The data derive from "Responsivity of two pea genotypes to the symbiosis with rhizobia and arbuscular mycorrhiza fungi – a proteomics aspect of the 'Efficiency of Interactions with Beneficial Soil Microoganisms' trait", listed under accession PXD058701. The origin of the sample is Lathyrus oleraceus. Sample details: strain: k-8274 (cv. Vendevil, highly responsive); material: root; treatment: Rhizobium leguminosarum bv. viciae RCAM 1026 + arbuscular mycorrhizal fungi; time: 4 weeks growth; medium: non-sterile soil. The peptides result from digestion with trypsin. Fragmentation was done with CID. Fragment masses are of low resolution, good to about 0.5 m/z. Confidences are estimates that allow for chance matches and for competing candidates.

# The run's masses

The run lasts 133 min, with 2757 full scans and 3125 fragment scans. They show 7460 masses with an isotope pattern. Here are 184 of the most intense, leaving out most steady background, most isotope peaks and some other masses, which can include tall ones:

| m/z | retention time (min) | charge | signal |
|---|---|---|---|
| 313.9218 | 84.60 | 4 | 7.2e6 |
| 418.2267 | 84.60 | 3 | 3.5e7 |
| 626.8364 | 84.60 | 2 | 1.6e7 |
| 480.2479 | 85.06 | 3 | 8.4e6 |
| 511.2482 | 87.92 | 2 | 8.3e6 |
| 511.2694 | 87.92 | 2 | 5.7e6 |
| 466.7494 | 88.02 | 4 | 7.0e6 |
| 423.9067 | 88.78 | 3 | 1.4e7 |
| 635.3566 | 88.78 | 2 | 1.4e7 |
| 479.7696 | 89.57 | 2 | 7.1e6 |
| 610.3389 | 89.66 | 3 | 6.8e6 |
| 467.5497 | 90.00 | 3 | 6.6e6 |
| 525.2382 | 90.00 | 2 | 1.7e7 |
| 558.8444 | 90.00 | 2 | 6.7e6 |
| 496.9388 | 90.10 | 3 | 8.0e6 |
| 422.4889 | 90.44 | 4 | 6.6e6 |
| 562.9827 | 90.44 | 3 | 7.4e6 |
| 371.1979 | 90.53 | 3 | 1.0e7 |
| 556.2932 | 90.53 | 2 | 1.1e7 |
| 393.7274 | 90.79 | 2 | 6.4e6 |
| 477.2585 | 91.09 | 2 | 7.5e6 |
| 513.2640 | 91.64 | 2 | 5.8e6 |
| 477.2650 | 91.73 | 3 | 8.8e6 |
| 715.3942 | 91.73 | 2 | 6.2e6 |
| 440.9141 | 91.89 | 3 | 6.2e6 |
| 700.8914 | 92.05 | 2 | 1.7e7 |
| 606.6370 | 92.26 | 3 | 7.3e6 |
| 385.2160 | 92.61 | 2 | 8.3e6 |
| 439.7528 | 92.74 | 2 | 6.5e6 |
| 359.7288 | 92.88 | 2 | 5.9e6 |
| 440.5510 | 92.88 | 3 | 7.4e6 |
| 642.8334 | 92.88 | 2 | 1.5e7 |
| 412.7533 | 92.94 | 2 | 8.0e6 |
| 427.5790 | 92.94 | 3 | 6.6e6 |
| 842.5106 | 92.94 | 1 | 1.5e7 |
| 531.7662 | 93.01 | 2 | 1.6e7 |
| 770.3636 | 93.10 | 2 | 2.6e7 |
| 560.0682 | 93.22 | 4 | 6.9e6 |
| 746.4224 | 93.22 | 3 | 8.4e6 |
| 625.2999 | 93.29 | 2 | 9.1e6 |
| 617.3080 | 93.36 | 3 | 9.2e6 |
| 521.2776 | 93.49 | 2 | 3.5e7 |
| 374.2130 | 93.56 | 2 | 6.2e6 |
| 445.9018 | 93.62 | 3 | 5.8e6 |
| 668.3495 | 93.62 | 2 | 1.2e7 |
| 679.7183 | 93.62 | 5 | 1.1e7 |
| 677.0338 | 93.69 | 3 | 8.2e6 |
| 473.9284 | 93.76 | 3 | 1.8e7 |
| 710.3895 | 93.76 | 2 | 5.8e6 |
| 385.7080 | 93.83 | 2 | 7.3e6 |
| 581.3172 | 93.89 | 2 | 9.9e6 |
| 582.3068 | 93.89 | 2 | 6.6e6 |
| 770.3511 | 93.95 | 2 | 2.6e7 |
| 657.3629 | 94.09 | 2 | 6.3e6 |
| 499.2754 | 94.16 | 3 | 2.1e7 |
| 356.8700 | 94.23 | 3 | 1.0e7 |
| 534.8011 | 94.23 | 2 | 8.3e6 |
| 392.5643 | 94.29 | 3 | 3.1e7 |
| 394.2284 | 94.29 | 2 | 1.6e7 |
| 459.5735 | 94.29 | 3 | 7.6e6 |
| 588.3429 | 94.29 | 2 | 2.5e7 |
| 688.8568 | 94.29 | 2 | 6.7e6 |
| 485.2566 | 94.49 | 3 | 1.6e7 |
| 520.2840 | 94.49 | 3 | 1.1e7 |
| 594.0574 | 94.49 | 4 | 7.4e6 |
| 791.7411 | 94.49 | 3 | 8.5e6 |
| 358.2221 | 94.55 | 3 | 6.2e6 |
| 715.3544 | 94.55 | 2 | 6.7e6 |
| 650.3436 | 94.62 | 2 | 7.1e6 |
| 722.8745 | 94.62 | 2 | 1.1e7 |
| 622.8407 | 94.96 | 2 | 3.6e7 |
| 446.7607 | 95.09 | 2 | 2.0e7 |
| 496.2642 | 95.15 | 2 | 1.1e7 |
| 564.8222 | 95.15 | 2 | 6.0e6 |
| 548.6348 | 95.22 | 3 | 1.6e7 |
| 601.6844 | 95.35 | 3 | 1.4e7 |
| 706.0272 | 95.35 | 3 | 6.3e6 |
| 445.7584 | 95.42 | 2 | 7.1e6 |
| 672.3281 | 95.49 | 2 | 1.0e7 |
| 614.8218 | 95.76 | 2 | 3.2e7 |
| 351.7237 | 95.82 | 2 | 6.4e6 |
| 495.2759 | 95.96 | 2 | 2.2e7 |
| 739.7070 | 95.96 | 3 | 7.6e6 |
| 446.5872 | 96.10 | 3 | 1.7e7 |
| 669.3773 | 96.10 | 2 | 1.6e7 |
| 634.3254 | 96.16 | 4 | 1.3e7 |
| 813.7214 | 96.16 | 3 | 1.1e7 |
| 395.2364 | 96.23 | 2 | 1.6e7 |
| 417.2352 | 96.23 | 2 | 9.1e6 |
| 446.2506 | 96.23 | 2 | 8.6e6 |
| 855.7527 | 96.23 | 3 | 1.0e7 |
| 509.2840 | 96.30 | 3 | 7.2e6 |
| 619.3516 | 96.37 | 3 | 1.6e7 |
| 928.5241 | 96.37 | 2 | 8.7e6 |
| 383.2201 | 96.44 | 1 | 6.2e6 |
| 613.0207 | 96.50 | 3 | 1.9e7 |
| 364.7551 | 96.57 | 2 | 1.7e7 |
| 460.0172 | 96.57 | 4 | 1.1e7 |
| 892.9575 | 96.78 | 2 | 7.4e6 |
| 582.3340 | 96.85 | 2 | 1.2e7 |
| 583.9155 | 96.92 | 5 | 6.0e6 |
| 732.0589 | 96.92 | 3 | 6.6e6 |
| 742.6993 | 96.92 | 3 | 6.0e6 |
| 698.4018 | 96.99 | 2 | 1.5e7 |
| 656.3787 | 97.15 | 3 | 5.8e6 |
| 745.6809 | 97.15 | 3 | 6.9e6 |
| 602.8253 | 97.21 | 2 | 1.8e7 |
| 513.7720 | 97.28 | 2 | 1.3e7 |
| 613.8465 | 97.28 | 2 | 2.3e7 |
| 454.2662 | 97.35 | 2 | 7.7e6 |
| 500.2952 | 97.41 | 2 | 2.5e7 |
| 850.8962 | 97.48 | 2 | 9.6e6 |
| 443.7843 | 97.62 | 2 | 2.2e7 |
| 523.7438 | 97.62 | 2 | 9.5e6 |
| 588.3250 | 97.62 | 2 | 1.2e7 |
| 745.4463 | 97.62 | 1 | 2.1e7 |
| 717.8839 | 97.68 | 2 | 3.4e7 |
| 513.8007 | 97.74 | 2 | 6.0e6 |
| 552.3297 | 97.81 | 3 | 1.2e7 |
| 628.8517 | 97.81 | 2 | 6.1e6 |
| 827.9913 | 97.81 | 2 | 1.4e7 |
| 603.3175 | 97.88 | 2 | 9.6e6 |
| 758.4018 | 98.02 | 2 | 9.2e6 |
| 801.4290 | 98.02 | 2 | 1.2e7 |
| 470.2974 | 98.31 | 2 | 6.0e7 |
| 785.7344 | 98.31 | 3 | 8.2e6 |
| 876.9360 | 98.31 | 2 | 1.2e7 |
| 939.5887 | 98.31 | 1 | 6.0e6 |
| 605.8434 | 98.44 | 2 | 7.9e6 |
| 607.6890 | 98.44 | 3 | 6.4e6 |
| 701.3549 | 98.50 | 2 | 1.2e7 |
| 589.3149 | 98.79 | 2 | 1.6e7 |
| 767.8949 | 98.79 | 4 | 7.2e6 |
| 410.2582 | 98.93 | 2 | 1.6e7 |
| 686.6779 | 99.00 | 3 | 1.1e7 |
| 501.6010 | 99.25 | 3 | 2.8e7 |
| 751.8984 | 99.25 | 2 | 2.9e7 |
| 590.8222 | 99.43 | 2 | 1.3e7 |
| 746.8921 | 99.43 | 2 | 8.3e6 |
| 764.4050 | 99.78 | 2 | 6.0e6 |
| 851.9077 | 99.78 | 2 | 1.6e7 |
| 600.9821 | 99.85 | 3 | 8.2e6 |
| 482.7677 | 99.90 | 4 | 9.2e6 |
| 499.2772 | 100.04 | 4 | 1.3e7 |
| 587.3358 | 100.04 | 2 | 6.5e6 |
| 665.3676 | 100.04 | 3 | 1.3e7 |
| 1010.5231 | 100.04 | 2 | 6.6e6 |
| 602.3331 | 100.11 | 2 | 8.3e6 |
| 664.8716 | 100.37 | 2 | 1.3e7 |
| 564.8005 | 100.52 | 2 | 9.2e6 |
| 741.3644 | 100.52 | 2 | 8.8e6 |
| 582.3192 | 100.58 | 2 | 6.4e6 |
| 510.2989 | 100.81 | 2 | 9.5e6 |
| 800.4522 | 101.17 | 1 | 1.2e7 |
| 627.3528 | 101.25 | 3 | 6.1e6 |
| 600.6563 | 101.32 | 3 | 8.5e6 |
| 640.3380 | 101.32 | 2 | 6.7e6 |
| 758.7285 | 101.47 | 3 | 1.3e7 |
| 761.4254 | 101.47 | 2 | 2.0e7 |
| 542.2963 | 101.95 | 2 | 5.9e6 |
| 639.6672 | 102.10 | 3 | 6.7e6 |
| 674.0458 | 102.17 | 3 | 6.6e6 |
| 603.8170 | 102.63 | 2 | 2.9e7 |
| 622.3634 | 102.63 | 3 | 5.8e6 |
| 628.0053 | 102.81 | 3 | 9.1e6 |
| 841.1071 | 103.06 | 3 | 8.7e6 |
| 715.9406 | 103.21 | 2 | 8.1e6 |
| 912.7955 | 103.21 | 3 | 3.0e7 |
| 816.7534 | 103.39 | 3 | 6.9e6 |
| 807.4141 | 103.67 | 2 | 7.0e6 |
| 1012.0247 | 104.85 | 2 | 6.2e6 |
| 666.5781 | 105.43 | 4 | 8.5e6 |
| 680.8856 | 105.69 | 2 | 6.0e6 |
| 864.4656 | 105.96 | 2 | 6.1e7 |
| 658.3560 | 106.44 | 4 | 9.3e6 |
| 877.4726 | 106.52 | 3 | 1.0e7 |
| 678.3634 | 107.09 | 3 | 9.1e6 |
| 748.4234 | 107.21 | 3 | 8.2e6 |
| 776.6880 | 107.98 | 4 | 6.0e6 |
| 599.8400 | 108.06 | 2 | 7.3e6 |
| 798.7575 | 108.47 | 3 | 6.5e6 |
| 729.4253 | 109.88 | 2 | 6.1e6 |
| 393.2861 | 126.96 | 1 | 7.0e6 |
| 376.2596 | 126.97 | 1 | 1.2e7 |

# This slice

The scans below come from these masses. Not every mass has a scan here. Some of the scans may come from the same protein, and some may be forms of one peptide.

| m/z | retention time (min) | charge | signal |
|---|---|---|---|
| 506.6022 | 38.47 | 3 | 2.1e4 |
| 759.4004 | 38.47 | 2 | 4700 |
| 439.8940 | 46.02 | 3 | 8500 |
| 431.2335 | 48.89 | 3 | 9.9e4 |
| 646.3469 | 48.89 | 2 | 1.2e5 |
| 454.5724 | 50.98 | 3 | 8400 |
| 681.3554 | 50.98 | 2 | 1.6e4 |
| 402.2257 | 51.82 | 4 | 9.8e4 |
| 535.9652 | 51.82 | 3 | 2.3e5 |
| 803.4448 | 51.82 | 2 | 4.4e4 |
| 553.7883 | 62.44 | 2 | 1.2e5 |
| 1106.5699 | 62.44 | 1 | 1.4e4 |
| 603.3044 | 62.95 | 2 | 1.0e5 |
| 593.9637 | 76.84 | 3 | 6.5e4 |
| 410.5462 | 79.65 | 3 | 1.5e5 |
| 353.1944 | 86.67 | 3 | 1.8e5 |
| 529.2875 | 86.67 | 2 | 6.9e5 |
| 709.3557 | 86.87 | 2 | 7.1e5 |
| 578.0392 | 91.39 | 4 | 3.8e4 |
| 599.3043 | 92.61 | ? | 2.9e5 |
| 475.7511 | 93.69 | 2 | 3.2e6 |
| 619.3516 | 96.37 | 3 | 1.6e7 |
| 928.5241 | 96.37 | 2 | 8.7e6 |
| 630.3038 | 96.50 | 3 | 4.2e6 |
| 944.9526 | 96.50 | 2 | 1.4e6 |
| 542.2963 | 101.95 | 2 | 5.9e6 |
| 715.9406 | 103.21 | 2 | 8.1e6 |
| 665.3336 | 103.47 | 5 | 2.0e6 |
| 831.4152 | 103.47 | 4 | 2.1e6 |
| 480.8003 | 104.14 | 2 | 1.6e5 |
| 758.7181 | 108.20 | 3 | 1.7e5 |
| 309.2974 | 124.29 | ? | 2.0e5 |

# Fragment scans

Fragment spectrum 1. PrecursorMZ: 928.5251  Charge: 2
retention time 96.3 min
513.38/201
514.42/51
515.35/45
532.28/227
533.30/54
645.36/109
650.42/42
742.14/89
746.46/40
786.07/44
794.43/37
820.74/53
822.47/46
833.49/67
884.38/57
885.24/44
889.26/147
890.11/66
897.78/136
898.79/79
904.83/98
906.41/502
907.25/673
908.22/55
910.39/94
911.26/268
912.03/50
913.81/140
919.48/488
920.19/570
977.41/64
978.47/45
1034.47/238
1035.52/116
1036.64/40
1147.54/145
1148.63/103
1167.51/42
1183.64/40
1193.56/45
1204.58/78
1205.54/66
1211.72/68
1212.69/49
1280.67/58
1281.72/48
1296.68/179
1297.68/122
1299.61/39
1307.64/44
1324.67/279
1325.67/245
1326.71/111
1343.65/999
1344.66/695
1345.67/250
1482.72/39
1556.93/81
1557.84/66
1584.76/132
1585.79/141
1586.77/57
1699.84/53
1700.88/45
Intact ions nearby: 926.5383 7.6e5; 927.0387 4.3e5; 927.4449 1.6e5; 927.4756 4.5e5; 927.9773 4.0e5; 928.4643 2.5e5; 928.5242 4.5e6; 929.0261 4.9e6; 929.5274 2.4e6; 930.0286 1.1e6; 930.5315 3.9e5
What each peak is:
* 532.28 = y4
* 645.36 = y5
* 746.46 = y6
* 977.41 = y9
* 1034.47 = y10
* 1147.54 = y11
* 1343.65 = y13
* 786.07 = y15 2+
* 513.38 = b5
* 822.47 = b8
* 1211.72 = b13
* 1324.67 = b14
* 1584.76 = b16
* 1482.72 = y14-NH3
* 1193.56 = b13-H2O
* 1307.64 = b14-NH3
* 794.43 = a8
* 1183.64 = a13
* 1296.68 = a14
* 919.48 = precursor-H2O 2+
* 514.42 = b5 isotope
* 533.30 = y4 isotope
* 978.47 = y9 isotope
* 1035.52 = y10 isotope
* 1148.63 = y11 isotope
* 1212.69 = b13 isotope
* 1344.66 = y13 isotope
* 1585.79 = b16 isotope
Possible sequences:
  ATLARPVLGGSSTLPYPR | 0.99
From: Lipoxygenase (loxN3, B7Z177)

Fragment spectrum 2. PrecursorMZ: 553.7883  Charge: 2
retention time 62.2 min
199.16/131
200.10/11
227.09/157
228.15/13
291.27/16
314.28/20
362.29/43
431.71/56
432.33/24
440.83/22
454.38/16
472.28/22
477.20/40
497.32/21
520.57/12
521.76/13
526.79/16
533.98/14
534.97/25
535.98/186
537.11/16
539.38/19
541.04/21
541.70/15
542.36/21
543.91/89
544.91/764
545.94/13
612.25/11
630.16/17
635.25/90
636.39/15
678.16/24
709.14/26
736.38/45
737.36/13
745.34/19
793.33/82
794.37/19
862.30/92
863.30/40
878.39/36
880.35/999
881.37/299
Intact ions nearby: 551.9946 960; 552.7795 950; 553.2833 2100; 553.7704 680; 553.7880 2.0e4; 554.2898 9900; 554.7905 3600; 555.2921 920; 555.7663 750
What each peak is:
* 362.29 = y4
* 477.20 = y5
* 635.25 = y7
* 736.38 = y8
* 793.33 = y9
* 880.35 = y10
* 440.83 = y10 2+
* 497.32 = y11 2+
* 227.09 = b2
* 472.28 = b5
* 745.34 = b8
* 862.30 = y10-H2O
* 431.71 = y10-H2O 2+
* 199.16 = a2
* 544.91 = precursor-H2O 2+
* 636.39 = y7 isotope
* 737.36 = y8 isotope
* 794.37 = y9 isotope
* 881.37 = y10 isotope
Possible sequences:
  LISGTSADASGK | 0.99
From: Lipoxygenase (loxN3, B7Z177)

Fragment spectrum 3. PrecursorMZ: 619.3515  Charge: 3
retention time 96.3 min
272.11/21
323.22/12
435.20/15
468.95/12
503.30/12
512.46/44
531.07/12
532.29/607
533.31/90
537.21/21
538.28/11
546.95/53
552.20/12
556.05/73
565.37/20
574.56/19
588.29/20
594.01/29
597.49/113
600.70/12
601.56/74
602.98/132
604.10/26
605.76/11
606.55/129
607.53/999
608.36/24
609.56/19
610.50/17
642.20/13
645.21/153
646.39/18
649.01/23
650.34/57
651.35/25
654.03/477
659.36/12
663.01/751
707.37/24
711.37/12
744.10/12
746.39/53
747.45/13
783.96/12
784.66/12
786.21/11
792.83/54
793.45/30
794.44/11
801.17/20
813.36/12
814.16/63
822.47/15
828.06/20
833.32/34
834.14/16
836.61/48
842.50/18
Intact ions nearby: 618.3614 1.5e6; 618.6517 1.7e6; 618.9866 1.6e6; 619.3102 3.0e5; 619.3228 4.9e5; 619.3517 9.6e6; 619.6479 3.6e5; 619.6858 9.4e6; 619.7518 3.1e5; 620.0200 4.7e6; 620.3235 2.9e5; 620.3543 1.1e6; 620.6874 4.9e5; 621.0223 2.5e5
The same neutral mass as scan 1, at another charge and at about the same time. Recurring here: that scan's y4, y5 and y6.
What each peak is:
* 272.11 = y2
* 532.29 = y4
* 645.21 = y5
* 746.39 = y6
* 512.46 = b11 2+
* 606.55 = b13 2+
* 663.01 = b14 2+
* 792.83 = b16 2+
* 597.49 = b13-H2O 2+
* 654.03 = b14-H2O 2+
* 533.31 = y4 isotope
* 646.39 = y5 isotope
* 747.45 = y6 isotope
Possible sequences:
  ATLARPVLGGSSTLPYPR | 0.99
From: Lipoxygenase (loxN3, B7Z177)

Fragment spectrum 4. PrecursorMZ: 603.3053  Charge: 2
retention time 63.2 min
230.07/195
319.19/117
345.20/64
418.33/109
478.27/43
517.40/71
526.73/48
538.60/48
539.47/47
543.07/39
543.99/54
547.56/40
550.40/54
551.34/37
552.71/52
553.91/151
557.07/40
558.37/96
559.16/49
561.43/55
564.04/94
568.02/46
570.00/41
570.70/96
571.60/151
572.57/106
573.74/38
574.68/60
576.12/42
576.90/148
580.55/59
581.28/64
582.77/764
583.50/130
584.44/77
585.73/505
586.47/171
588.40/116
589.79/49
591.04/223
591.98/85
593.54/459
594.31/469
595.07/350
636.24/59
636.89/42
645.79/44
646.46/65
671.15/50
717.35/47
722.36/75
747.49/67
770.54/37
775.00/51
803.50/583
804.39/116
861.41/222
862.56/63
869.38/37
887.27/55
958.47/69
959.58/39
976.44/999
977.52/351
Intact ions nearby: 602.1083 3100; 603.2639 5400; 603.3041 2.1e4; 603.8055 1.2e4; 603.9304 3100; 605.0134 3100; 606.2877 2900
What each peak is:
* 319.19 = y3
* 418.33 = y4
* 517.40 = y5
* 646.46 = y6
* 747.49 = y7
* 804.39 = y8
* 861.41 = y9
* 976.44 = y10
* 552.71 = y11 2+
* 230.07 = b2
* 345.20 = b3
* 887.27 = b9
* 958.47 = y10-H2O
* 543.07 = b6-NH3
* 671.15 = b7-H2O
* 869.38 = b9-H2O
* 594.31 = precursor-H2O 2+
* 862.56 = y9 isotope
* 959.58 = y10-H2O isotope
* 977.52 = y10 isotope
Possible sequences:
  TQDGGTEVVTAK | 0.99
From: Malate dehydrogenase (KIW84_044187, A0A9D5AQ33)

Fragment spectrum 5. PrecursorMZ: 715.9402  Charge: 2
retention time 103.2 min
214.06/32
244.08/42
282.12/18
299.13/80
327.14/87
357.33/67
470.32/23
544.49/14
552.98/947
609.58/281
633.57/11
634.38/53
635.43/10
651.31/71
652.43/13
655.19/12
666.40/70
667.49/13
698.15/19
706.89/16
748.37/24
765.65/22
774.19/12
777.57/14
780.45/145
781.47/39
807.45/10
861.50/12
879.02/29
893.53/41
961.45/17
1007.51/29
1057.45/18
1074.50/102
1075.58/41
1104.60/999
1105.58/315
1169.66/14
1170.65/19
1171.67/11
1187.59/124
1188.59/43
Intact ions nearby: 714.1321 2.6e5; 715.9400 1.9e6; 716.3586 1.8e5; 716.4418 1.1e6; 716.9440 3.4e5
What each peak is:
* 244.08 = y2
* 357.33 = y3
* 470.32 = y4
* 666.40 = y6
* 780.45 = y7
* 893.53 = y8
* 1007.51 = y9
* 1104.60 = y10
* 552.98 = y10 2+
* 609.58 = y11 2+
* 214.06 = b3
* 327.14 = b4
* 651.31 = b7
* 961.45 = b10
* 1074.50 = b11
* 1187.59 = b12
* 634.38 = b7-NH3
* 748.37 = b8-NH3
* 1169.66 = b12-H2O
* 1170.65 = b12-NH3
* 299.13 = a4
* 635.43 = b7-NH3 isotope
* 652.43 = b7 isotope
* 667.49 = y6 isotope
* 781.47 = y7 isotope
* 1075.58 = b11 isotope
* 1105.58 = y10 isotope
* 1171.67 = b12-NH3 isotope
* 1188.59 = b12 isotope
Possible sequences:
  GGVLPNINPVLLPK | 0.99
From: Histone H2A (KIW84_057827, A0A9D4X383)

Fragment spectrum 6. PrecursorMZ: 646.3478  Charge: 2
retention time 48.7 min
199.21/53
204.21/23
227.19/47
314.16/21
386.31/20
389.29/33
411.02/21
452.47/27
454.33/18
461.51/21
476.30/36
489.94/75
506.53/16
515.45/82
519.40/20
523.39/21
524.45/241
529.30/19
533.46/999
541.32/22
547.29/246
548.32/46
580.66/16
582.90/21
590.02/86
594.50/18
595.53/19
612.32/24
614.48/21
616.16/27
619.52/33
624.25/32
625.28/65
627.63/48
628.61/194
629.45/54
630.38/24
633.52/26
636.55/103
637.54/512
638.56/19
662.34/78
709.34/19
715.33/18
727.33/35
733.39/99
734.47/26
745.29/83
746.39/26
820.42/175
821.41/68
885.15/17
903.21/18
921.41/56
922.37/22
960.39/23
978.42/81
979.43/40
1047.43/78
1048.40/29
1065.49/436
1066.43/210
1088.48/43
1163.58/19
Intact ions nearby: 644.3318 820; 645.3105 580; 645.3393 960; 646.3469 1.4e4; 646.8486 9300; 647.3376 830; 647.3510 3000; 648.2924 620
Compared with scan 2, this peptide measures about 185.12 Da heavier. The peaks in common include scan 2's b2 and b8. Moved by the same mass: that scan's y4 to 547.29 (y6 here), y5 to 662.34 (y7 here), y7 to 820.42 (y9 here), y8 to 921.41 (y10 here), y9 to 978.42 (y11 here).
What each peak is:
* 204.21 = y2
* 389.29 = y4
* 476.30 = y5
* 547.29 = y6
* 662.34 = y7
* 733.39 = y8
* 820.42 = y9
* 921.41 = y10
* 978.42 = y11
* 1065.49 = y12
* 533.46 = y12 2+
* 590.02 = y13 2+
* 227.19 = b2
* 745.29 = b8
* 1088.48 = b12
* 529.30 = y6-H2O
* 715.33 = y8-H2O
* 1047.43 = y12-H2O
* 524.45 = y12-H2O 2+
* 541.32 = b6-H2O
* 612.32 = b7-H2O
* 727.33 = b8-H2O
* 199.21 = a2
* 637.54 = precursor-H2O 2+
* 548.32 = y6 isotope
* 734.47 = y8 isotope
* 746.39 = b8 isotope
* 821.41 = y9 isotope
* 922.37 = y10 isotope
* 979.43 = y11 isotope
* 1066.43 = y12 isotope
Possible sequences:
  LISGTSADASGKGK | 0.99
From: Lipoxygenase (loxN3, B7Z177)

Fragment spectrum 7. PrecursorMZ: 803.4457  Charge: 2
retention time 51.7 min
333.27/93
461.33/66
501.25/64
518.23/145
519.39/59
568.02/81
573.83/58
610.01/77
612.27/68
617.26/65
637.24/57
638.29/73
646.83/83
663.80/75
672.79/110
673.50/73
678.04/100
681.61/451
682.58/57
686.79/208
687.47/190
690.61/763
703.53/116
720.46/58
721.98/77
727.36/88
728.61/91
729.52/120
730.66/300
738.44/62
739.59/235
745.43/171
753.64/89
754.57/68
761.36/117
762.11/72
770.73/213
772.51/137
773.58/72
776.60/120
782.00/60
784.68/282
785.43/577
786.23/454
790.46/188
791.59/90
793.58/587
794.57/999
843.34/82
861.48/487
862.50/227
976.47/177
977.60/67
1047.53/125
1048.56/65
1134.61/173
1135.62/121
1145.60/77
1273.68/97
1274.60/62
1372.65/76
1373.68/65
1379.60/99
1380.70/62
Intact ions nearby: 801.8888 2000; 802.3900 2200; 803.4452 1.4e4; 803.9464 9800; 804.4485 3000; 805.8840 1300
Against scan 6, this peptide measures about 314.20 Da heavier. Recurring here: that scan's b8. Shifted by that mass: that scan's y2 to 518.23 (y5 here), y4 to 703.53 (y7 here), y5 to 790.46 (y8 here), y6 to 861.48 (y9 here), y7 to 976.47 (y10 here).
What each peak is:
* 333.27 = y3
* 461.33 = y4
* 518.23 = y5
* 703.53 = y7
* 790.46 = y8
* 861.48 = y9
* 976.47 = y10
* 1047.53 = y11
* 1134.61 = y12
* 568.02 = y12 2+
* 646.83 = y14 2+
* 1379.60 = y15
* 690.61 = y15 2+
* 745.43 = b8
* 1145.60 = b13
* 1273.68 = b14
* 1372.65 = b15
* 501.25 = y5-NH3
* 772.51 = y8-H2O
* 681.61 = y15-H2O 2+
* 612.27 = b7-H2O
* 727.36 = b8-H2O
* 794.57 = precursor-H2O 2+
* 519.39 = y5 isotope
* 773.58 = y8-H2O isotope
* 791.59 = y8 isotope
* 862.50 = y9 isotope
* 977.60 = y10 isotope
* 1048.56 = y11 isotope
* 1135.62 = y12 isotope
* 1373.68 = b15 isotope
* 1380.70 = y15 isotope
Possible sequences:
  LISGTSADASGKGKVSK | 0.99
From: Lipoxygenase (loxN3, B7Z177)

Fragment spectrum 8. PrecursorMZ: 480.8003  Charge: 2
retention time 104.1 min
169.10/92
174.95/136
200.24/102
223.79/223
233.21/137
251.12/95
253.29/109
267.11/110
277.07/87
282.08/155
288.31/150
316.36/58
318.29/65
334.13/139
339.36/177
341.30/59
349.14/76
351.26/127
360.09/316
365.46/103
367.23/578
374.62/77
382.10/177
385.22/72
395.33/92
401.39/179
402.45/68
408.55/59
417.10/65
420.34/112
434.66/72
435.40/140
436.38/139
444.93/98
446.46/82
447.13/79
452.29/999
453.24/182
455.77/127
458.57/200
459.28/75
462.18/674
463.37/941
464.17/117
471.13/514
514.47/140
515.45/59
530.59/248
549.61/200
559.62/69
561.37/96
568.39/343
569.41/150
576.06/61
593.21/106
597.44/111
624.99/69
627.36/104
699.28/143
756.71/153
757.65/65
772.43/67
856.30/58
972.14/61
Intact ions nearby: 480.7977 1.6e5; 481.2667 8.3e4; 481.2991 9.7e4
What each peak is:
* 288.31 = y2
* 401.39 = y3
* 514.47 = y4
* 756.71 = y6
* 334.13 = b3
* 316.36 = b3-H2O
* 402.45 = y3 isotope
* 515.45 = y4 isotope
* 757.65 = y6 isotope
Possible sequences:
  FGEILLLR | 0.85
From: Trans-cinnamate 4-monooxygenase (KIW84_021630, A0A9D4Y8C4)

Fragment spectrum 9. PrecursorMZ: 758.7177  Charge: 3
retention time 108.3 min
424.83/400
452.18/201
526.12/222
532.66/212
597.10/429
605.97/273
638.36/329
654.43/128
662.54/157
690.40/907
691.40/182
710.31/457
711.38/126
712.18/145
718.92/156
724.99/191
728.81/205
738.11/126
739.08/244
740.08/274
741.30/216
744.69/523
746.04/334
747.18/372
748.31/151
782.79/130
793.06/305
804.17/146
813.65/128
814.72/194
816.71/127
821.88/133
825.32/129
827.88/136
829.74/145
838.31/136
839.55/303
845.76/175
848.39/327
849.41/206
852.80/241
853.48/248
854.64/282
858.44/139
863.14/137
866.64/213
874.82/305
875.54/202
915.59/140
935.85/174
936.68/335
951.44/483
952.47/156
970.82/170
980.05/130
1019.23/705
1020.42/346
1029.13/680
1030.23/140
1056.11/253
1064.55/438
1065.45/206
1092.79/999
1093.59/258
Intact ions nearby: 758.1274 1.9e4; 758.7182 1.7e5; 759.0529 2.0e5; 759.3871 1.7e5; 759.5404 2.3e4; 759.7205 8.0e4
What each peak is:
* 690.40 = y6
* 853.48 = y7
* 605.97 = y10 2+
* 662.54 = y11 2+
* 718.92 = y12 2+
* 782.79 = y13 2+
* 839.55 = y14 2+
* 874.82 = y15 2+
* 526.12 = b5
* 710.31 = b7
* 838.31 = b8
* 951.44 = b9
* 654.43 = b12 2+
* 793.06 = b14 2+
* 1029.13 = b18 2+
* 597.10 = b11 2+ or b6
* 1064.55 = b10 or b19 2+
* 691.40 = y6 isotope
* 952.47 = b9 isotope
Possible sequences:
  [Gln->pyro-Glu]-QATNQALQLLQDNYPEFVAK | 0.90
From: Patellin-3 (KIW84_074695, A0A9D4VUV5)

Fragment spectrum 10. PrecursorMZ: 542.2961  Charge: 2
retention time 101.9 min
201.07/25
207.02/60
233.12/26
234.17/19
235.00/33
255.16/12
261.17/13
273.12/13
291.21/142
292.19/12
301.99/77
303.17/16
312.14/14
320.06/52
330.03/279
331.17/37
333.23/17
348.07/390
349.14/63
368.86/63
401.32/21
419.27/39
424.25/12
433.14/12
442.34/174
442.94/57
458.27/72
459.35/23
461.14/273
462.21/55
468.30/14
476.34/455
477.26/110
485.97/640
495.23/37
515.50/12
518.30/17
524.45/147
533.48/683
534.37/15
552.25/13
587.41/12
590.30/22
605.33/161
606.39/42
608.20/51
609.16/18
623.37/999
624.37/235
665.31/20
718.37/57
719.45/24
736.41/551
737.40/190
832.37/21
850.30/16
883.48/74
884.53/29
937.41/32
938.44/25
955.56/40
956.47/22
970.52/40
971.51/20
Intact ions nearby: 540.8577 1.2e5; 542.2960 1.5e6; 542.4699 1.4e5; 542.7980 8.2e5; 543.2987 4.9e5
What each peak is:
* 291.21 = y3
* 419.27 = y4
* 476.34 = y5
* 623.37 = y6
* 736.41 = y7
* 368.86 = y7 2+
* 883.48 = y8
* 442.34 = y8 2+
* 970.52 = y9
* 485.97 = y9 2+
* 201.07 = b2
* 348.07 = b3
* 461.14 = b4
* 608.20 = b5
* 937.41 = b9
* 401.32 = y4-H2O
* 458.27 = y5-H2O
* 605.33 = y6-H2O
* 718.37 = y7-H2O
* 330.03 = b3-H2O
* 590.30 = b5-H2O
* 832.37 = b8-H2O
* 320.06 = a3
* 533.48 = precursor-H2O 2+
* 462.21 = b4 isotope
* 477.26 = y5 isotope
* 609.16 = b5 isotope
* 624.37 = y6 isotope
* 737.40 = y7 isotope
* 884.53 = y8 isotope
* 971.51 = y9 isotope
Possible sequences:
  [Acetyl]-ASFLFGKGSK | 0.99
From: Lipoxygenase (loxN3, B7Z177)

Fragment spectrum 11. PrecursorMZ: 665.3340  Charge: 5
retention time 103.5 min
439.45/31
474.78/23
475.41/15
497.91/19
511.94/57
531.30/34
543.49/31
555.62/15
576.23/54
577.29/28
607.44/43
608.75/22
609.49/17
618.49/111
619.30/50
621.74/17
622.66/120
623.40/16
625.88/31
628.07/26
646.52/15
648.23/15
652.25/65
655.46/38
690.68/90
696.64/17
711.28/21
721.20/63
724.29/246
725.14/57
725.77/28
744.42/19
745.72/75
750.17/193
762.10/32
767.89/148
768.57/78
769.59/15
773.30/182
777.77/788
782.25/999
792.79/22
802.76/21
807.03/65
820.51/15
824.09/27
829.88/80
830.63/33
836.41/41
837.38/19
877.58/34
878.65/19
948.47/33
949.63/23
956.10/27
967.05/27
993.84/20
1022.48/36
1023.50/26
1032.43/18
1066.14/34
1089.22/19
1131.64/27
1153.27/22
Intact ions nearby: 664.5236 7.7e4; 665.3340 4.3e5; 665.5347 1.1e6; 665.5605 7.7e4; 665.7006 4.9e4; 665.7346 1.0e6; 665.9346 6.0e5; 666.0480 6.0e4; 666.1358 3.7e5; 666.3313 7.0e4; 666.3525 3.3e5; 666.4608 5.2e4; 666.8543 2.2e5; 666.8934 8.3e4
What each peak is:
* 607.44 = y5
* 877.58 = y8
* 948.47 = y9
* 690.68 = y18 3+
* 724.29 = y19 3+
* 767.89 = y20 3+
* 836.41 = b8
* 1022.48 = b9
* 750.17 = b13 2+
* 1066.14 = b18 2+
* 1131.64 = b19 2+
* 837.38 = b8 isotope
* 878.65 = y8 isotope
* 949.63 = y9 isotope
* 1023.50 = b9 isotope
Possible sequences:
  VVQVDHSAWMTDEEFAREMIAGVNPHIIK | 0.90
From: Lipoxygenase (loxN3, B7Z177)

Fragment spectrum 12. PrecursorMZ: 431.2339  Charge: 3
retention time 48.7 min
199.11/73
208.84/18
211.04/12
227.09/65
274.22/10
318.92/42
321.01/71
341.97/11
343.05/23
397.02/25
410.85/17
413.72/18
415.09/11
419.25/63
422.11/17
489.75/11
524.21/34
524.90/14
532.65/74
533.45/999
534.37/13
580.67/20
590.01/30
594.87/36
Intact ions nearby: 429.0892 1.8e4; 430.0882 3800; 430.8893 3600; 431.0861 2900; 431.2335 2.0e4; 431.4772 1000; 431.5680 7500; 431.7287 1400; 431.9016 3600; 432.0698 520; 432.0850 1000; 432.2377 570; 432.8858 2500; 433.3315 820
The same neutral mass as scan 6, in a different charge state and at about the same time. The peaks in common include that scan's b2, y12 2+ and y13 2+.
What each peak is:
* 533.45 = y12 2+
* 590.01 = y13 2+
* 227.09 = b2
* 524.21 = y12-H2O 2+
* 199.11 = a2
Possible sequences:
  LISGTSADASGKGK | 0.90
From: Lipoxygenase (loxN3, B7Z177)

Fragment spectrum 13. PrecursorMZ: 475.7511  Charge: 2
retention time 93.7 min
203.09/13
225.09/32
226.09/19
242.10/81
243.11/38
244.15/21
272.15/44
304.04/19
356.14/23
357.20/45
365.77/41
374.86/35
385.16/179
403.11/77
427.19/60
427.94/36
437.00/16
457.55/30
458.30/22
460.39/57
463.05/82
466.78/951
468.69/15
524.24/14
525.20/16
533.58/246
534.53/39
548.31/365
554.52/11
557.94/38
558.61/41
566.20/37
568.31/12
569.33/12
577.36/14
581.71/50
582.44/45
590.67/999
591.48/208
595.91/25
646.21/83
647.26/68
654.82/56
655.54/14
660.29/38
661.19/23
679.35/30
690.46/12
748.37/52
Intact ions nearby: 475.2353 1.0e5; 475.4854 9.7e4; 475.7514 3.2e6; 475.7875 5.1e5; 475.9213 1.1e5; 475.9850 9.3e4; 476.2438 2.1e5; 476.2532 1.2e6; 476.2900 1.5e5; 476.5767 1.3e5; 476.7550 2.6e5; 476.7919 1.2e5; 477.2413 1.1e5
What each peak is:
* 272.15 = y2
* 385.16 = y3
* 548.31 = y4
* 403.11 = b4
* 566.20 = b5
* 679.35 = b6
* 466.78 = precursor-H2O 2+
Possible sequences:
  SDTVYLPR | 0.95
From: Lipoxygenase (loxN3, B7Z177)

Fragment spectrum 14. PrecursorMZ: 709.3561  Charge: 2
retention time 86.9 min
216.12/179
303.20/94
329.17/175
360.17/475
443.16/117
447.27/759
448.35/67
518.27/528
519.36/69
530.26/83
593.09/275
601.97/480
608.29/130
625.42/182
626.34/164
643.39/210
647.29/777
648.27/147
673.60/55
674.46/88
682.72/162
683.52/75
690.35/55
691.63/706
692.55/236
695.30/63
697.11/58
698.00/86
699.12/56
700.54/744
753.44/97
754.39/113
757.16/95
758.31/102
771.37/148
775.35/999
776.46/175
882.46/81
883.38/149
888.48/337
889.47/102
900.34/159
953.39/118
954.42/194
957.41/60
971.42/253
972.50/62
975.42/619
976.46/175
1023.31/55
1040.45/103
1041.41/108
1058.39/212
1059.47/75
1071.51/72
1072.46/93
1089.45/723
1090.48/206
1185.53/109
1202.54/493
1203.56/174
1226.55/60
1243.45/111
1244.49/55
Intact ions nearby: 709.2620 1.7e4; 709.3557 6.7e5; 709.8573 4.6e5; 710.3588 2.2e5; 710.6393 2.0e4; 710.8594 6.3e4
What each peak is:
* 303.20 = y3
* 360.17 = y4
* 447.27 = y5
* 518.27 = y6
* 647.29 = y7
* 775.35 = y8
* 888.48 = y9
* 975.42 = y10
* 1089.45 = y11
* 1202.54 = y12
* 601.97 = y12 2+
* 216.12 = b2
* 329.17 = b3
* 443.16 = b4
* 530.26 = b5
* 643.39 = b6
* 771.37 = b7
* 900.34 = b8
* 971.42 = b9
* 1058.39 = b10
* 1243.45 = b13
* 758.31 = y8-NH3
* 957.41 = y10-H2O
* 1071.51 = y11-H2O
* 1072.46 = y11-NH3
* 1185.53 = y12-NH3
* 625.42 = b6-H2O
* 753.44 = b7-H2O
* 754.39 = b7-NH3
* 882.46 = b8-H2O
* 883.38 = b8-NH3
* 953.39 = b9-H2O
* 954.42 = b9-NH3
* 1040.45 = b10-H2O
* 1041.41 = b10-NH3
* 1226.55 = b13-NH3
* 700.54 = precursor-H2O 2+
* 448.35 = y5 isotope
* 519.36 = y6 isotope
* 648.27 = y7 isotope
* 776.46 = y8 isotope
* 889.47 = y9 isotope
* 972.50 = b9 isotope
* 976.46 = y10 isotope
* 1059.47 = b10 isotope
* 1090.48 = y11 isotope
* 1203.56 = y12 isotope
* 1244.49 = b13 isotope
Possible sequences:
  SQLNSLQEASGGAR | 0.99
From: Acetyltransferase component of pyruvate dehydrogenase complex (KIW84_045811, A0A9D5AXP6)

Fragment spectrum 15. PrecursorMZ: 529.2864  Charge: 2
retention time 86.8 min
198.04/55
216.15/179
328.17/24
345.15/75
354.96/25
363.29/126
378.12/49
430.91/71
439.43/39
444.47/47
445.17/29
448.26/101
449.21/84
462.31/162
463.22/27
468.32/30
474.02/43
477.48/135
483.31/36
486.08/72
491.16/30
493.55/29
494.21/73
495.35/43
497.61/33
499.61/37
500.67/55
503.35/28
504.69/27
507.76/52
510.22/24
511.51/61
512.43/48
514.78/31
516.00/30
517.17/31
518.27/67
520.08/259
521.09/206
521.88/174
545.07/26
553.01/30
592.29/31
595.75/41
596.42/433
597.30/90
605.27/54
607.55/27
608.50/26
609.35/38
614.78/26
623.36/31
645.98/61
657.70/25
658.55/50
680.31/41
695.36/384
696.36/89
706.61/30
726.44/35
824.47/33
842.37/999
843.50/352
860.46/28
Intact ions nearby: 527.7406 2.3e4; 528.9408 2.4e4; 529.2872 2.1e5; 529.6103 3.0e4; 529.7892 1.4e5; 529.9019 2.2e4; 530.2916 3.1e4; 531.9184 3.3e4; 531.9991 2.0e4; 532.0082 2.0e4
What each peak is:
* 378.12 = y4
* 449.21 = y5
* 596.42 = y6
* 695.36 = y7
* 842.37 = y8
* 216.15 = b2
* 363.29 = b3
* 462.31 = b4
* 609.35 = b5
* 680.31 = b6
* 198.04 = b2-H2O
* 345.15 = b3-H2O
* 445.17 = b4-NH3
* 592.29 = b5-NH3
* 520.08 = precursor-H2O 2+
* 463.22 = b4 isotope
* 597.30 = y6 isotope
* 696.36 = y7 isotope
* 843.50 = y8 isotope
Possible sequences:
  SKFVFAGSSK | 0.99
From: Patellin-3 (KIW84_074695, A0A9D4VUV5)

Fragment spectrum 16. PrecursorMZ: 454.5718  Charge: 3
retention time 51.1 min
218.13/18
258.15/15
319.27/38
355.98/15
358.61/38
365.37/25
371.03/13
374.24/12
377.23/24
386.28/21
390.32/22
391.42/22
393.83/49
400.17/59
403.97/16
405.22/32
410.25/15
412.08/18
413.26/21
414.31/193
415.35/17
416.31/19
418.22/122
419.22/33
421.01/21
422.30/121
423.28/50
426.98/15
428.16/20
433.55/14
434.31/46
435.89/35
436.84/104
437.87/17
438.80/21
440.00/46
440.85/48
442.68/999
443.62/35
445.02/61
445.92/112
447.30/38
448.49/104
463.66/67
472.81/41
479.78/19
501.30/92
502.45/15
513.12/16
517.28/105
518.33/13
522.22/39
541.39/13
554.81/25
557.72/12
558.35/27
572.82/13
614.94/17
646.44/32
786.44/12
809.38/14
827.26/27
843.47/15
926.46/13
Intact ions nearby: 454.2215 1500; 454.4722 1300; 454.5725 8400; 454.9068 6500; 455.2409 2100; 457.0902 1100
Relative to scan 4, this peptide measures about 156.10 Da heavier. Recurring here: scan 4's y3, y4, y5 and y6. Moved by the same mass: that scan's b2 to 386.28 (b3 here), b3 to 501.30 (b4 here).
What each peak is:
* 319.27 = y3
* 418.22 = y4
* 517.28 = y5
* 646.44 = y6
* 386.28 = b3
* 501.30 = b4
* 558.35 = b5
* 358.61 = b7 2+
* 472.81 = b9 2+
* 522.22 = b10 2+
* 400.17 = y4-H2O
* 422.30 = y9-H2O 2+
* 414.31 = b8-H2O 2+
* 448.49 = precursor-H2O 3+
* 419.22 = y4 isotope
* 502.45 = b4 isotope
* 518.33 = y5 isotope
Possible sequences:
  RTQDGGTEVVTAK | 0.99
From: Malate dehydrogenase (KIW84_044187, A0A9D5AQ33)

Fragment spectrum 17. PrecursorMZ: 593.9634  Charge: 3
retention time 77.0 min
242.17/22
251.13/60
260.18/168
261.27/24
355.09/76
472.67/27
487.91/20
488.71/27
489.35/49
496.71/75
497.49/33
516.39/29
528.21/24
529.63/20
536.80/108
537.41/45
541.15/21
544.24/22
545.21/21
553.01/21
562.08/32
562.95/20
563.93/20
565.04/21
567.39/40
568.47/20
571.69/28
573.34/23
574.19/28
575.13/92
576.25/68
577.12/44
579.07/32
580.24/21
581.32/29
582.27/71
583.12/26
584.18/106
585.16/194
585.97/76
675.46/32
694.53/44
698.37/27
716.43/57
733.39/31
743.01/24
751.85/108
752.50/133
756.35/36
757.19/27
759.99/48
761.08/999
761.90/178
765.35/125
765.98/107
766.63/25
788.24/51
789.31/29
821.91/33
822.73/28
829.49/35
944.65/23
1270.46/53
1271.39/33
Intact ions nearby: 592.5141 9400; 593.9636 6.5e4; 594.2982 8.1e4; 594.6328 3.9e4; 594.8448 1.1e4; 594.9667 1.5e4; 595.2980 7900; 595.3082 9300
What each peak is:
* 260.18 = y2
* 574.19 = y5
* 675.46 = y6
* 496.71 = y9 2+
* 1270.46 = y11
* 765.35 = y14 2+
* 821.91 = y15 2+
* 251.13 = b2
* 788.24 = b7
* 761.08 = b14 2+
* 242.17 = y2-H2O
* 751.85 = b14-H2O 2+
* 789.31 = b7 isotope
* 1271.39 = y11 isotope
Possible sequences:
  HLSATYDTSETKADIK | 0.95
From: Class II aldolase/adducin N-terminal domain-containing protein (KIW84_056792, A0A9D4X1G3)

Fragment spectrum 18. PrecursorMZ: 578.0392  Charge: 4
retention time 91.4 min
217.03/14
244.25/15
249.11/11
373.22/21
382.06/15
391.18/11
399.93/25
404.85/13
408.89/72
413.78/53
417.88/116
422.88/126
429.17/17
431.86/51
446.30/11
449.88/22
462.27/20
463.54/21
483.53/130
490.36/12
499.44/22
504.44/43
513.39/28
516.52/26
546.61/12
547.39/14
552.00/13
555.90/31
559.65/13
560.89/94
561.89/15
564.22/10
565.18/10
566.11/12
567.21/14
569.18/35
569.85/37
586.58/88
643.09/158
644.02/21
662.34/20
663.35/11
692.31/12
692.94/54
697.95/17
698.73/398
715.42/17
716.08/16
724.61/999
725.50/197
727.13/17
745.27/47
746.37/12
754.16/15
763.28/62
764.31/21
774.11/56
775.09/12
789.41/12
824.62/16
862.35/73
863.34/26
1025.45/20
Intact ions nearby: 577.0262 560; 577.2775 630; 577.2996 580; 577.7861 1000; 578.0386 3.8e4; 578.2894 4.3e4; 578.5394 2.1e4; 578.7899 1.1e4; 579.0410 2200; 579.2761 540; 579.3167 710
What each peak is:
* 586.58 = y10 2+
* 643.09 = y11 2+
* 724.61 = y12 2+
* 483.53 = y12 3+
* 774.11 = y13 2+
* 516.52 = y13 3+
* 698.73 = y18 3+
* 662.34 = b6
* 763.28 = b7
* 862.35 = b8
* 431.86 = b8 2+
* 513.39 = b9 2+
* 569.85 = b10 2+
* 560.89 = b10-H2O 2+
* 422.88 = b8-H2O 2+ or y11-H2O 3+
* 663.35 = b6 isotope
* 764.31 = b7 isotope
* 863.34 = b8 isotope
Possible sequences:
  SESRSDTVYLPRDESFGHVK | 0.90
From: Lipoxygenase (loxN3, B7Z177)

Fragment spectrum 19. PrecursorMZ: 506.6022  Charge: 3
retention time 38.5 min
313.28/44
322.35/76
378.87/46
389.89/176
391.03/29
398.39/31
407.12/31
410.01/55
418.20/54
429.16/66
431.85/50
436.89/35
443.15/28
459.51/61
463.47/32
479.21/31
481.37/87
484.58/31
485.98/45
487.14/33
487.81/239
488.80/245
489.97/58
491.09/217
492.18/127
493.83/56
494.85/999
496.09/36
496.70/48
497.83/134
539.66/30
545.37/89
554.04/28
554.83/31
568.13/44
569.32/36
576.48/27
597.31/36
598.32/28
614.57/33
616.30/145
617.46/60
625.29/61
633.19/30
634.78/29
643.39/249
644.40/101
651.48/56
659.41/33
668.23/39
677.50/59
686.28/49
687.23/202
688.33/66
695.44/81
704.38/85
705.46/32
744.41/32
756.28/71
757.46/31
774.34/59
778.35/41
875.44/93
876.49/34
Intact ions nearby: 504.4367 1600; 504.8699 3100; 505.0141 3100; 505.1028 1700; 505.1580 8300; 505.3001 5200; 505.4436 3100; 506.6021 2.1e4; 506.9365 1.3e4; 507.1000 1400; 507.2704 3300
What each peak is:
* 418.20 = y4
* 643.39 = y6
* 744.41 = y7
* 545.37 = b5
* 616.30 = b6
* 687.23 = b7
* 774.34 = b8
* 875.44 = b9
* 617.46 = b6 isotope
* 644.40 = y6 isotope
* 688.33 = b7 isotope
* 876.49 = b9 isotope
Possible sequences:
  RTESAAASTPKSPSK | 0.95
From: Histone H2A (KIW84_057827, A0A9D4X383)

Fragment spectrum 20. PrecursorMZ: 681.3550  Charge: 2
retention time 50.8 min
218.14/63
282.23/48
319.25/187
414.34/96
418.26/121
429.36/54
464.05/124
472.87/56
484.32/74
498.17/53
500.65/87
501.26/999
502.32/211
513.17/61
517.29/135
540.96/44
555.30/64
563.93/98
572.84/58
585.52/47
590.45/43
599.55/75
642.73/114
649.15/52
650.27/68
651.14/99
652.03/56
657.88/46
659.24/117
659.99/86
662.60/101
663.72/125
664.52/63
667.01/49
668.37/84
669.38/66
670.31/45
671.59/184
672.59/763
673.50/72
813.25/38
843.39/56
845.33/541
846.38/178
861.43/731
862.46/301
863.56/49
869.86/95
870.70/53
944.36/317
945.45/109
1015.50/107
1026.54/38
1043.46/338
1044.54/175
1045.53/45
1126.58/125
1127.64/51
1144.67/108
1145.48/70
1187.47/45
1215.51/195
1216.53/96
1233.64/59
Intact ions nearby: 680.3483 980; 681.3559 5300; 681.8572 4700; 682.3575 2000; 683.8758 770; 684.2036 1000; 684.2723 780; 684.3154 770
Same neutral mass as scan 16, in a different charge state and at about the same time. Shared peaks include that scan's b4, y3, y4 and y5.
What each peak is:
* 218.14 = y2
* 319.25 = y3
* 418.26 = y4
* 517.29 = y5
* 861.43 = y9
* 501.26 = b4
* 845.33 = b8
* 944.36 = b9
* 1043.46 = b10
* 1215.51 = b12
* 843.39 = y9-H2O
* 484.32 = b4-NH3
* 1026.54 = b10-NH3
* 1126.58 = b11-H2O
* 1015.50 = a10
* 672.59 = precursor-H2O 2+
* 502.32 = b4 isotope
* 846.38 = b8 isotope
* 862.46 = y9 isotope
* 945.45 = b9 isotope
* 1044.54 = b10 isotope
* 1216.53 = b12 isotope
Possible sequences:
  RTQDGGTEVVTAK | 0.99
From: Malate dehydrogenase (KIW84_044187, A0A9D5AQ33)

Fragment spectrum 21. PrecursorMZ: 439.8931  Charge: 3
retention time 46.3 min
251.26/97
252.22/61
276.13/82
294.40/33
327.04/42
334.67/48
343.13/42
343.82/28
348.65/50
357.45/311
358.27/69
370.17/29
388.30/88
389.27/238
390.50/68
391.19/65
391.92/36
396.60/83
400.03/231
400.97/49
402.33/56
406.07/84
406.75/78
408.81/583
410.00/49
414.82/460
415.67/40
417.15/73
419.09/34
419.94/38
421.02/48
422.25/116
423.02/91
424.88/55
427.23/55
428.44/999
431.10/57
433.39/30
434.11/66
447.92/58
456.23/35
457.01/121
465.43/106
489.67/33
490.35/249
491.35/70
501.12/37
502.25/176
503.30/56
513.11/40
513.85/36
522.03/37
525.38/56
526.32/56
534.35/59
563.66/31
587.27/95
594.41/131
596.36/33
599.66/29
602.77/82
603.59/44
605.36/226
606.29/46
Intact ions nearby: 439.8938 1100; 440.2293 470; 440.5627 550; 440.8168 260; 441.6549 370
What each peak is:
* 276.13 = y2
* 389.27 = y3
* 490.35 = y4
* 605.36 = y5
* 408.81 = y7 2+
* 602.77 = y10 2+
* 251.26 = b2
* 388.30 = b3
* 502.25 = b4
* 357.45 = b6 2+
* 414.82 = b7 2+
* 465.43 = b8 2+
* 491.35 = y4 isotope
* 503.30 = b4 isotope
* 606.29 = y5 isotope
Possible sequences:
  IHHNPNDTLTR | 0.99
From: Alpha/beta hydrolase fold-3 domain-containing protein (KIW84_013101, A0A9D5BJG1)

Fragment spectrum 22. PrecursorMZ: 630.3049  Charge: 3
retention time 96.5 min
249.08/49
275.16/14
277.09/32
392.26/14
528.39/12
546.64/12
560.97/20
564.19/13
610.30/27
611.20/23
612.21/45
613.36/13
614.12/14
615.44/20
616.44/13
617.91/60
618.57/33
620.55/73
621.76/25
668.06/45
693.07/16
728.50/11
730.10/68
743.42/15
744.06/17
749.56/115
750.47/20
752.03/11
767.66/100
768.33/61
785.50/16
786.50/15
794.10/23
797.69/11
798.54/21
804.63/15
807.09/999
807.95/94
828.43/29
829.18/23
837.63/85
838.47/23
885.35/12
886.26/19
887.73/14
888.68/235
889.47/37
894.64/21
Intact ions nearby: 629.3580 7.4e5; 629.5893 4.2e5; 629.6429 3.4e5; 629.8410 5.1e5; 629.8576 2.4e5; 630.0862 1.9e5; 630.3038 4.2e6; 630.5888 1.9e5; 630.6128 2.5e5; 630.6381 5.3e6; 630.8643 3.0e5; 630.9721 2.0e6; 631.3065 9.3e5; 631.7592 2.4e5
What each peak is:
* 615.44 = y6
* 610.30 = y11 2+
* 668.06 = y12 2+
* 749.56 = y13 2+
* 807.09 = y14 2+
* 888.68 = y15 2+
* 277.09 = b2
* 249.08 = a2
Possible sequences:
  IYDYDVYNDLGAPDKK | 0.99
From: Lipoxygenase (loxN3, B7Z177)

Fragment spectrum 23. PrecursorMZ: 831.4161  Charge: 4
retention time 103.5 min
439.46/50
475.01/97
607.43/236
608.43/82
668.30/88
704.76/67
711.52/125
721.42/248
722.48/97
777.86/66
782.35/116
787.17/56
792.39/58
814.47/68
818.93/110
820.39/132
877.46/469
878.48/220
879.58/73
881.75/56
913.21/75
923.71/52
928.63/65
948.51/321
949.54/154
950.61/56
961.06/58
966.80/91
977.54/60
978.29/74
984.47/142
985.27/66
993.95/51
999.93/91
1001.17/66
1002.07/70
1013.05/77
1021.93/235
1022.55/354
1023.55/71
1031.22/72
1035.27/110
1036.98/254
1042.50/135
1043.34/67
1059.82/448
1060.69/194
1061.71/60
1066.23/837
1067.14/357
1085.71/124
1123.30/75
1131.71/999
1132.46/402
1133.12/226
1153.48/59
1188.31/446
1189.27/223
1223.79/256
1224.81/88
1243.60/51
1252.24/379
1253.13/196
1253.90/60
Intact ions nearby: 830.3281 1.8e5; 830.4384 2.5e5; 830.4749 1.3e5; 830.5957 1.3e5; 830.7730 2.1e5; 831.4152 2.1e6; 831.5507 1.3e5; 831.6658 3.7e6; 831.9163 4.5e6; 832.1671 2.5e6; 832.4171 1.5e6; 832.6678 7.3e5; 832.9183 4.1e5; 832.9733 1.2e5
Same neutral mass as scan 11, at another charge and at about the same time. The peaks in common include scan 11's b9, b18 2+, b19 2+, y5, y8 and y9.
What each peak is:
* 607.43 = y5
* 721.42 = y6
* 820.39 = y7
* 877.46 = y8
* 948.51 = y9
* 475.01 = y9 2+
* 913.21 = y16 2+
* 977.54 = y17 2+
* 1035.27 = y18 2+
* 1085.71 = y19 2+
* 966.80 = y25 3+
* 1042.50 = y27 3+
* 1022.55 = b9
* 1153.48 = b10
* 814.47 = b14 2+
* 668.30 = b17 3+
* 1066.23 = b18 2+
* 1131.71 = b19 2+
* 1188.31 = b20 2+
* 1223.79 = b21 2+
* 1252.24 = b22 2+
* 984.47 = b26 3+
* 1021.93 = b27 3+
* 1059.82 = b28 3+
* 608.43 = y5 isotope
* 722.48 = y6 isotope
* 878.48 = y8 isotope
* 949.54 = y9 isotope
* 1023.55 = b9 isotope
Possible sequences:
  VVQVDHSAWMTDEEFAREMIAGVNPHIIK | 0.99
From: Lipoxygenase (loxN3, B7Z177)

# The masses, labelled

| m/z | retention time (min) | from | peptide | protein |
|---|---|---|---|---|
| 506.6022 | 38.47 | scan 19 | RTESAAASTPKSPSK | Histone H2A (A0A9D4X383) |
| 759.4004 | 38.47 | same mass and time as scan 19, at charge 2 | RTESAAASTPKSPSK | Histone H2A (A0A9D4X383) |
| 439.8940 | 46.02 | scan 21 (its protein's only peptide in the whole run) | IHHNPNDTLTR | Alpha/beta hydrolase fold-3 domain-containing protein (A0A9D5BJG1) (rests on one peptide) |
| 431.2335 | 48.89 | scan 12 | LISGTSADASGKGK | loxN3 |
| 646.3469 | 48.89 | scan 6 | LISGTSADASGKGK | loxN3 |
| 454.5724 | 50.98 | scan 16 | RTQDGGTEVVTAK | Malate dehydrogenase (A0A9D5AQ33) |
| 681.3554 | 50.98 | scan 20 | RTQDGGTEVVTAK | Malate dehydrogenase (A0A9D5AQ33) |
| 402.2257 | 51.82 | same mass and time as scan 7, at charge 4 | LISGTSADASGKGKVSK | loxN3 |
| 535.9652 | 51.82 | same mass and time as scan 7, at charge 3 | LISGTSADASGKGKVSK | loxN3 |
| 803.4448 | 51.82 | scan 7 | LISGTSADASGKGKVSK | loxN3 |
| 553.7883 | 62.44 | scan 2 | LISGTSADASGK | loxN3 |
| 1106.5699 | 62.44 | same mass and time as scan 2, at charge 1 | LISGTSADASGK | loxN3 |
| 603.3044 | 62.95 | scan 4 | TQDGGTEVVTAK | Malate dehydrogenase (A0A9D5AQ33) |
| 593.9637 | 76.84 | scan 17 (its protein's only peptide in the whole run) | HLSATYDTSETKADIK | Class II aldolase/adducin N-terminal domain-containing protein (A0A9D4X1G3) (rests on one peptide) |
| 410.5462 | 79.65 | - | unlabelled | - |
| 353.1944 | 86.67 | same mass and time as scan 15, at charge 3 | SKFVFAGSSK | Patellin-3 (A0A9D4VUV5) |
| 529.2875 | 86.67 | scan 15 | SKFVFAGSSK | Patellin-3 (A0A9D4VUV5) |
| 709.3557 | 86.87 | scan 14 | SQLNSLQEASGGAR | Acetyltransferase component of pyruvate dehydrogenase complex (A0A9D5AXP6) |
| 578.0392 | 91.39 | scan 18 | SESRSDTVYLPRDESFGHVK | loxN3 |
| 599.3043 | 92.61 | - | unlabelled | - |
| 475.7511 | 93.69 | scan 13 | SDTVYLPR | loxN3 |
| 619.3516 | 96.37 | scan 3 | ATLARPVLGGSSTLPYPR | loxN3 |
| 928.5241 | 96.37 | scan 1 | ATLARPVLGGSSTLPYPR | loxN3 |
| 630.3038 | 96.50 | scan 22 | IYDYDVYNDLGAPDKK | loxN3 |
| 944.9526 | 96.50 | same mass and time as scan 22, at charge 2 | IYDYDVYNDLGAPDKK | loxN3 |
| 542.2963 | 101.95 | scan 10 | [Acetyl]-ASFLFGKGSK | loxN3 |
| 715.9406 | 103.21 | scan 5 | GGVLPNINPVLLPK | Histone H2A (A0A9D4X383) |
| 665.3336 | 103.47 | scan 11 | VVQVDHSAWMTDEEFAREMIAGVNPHIIK | loxN3 |
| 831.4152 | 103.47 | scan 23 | VVQVDHSAWMTDEEFAREMIAGVNPHIIK | loxN3 |
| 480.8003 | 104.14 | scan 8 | FGEILLLR | Trans-cinnamate 4-monooxygenase (A0A9D4Y8C4) |
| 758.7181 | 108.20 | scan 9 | [Gln->pyro-Glu]-QATNQALQLLQDNYPEFVAK | Patellin-3 (A0A9D4VUV5) |
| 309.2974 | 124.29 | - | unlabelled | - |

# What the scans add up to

- Scans 1, 2, 3, 6, 7, 10, 11, 12, 13, 18, 22 and 23: 9 peptides of Lipoxygenase (loxN3, B7Z177). These scans cover residues 2-11, 69-85, 209-242, 257-276 and 358-386 of its 866 residues.
- Scans 4, 16 and 20: 2 peptides of Malate dehydrogenase (KIW84_044187, A0A9D5AQ33). These scans cover residues 271-283 of its 379 residues.
- Scans 5 and 19: 2 peptides of Histone H2A (KIW84_057827, A0A9D4X383). These scans cover residues 150-178 of its 186 residues.
- Scans 9 and 15: 2 peptides of Patellin-3 (KIW84_074695, A0A9D4VUV5). These scans cover residues 413-432 and 459-468 of its 606 residues.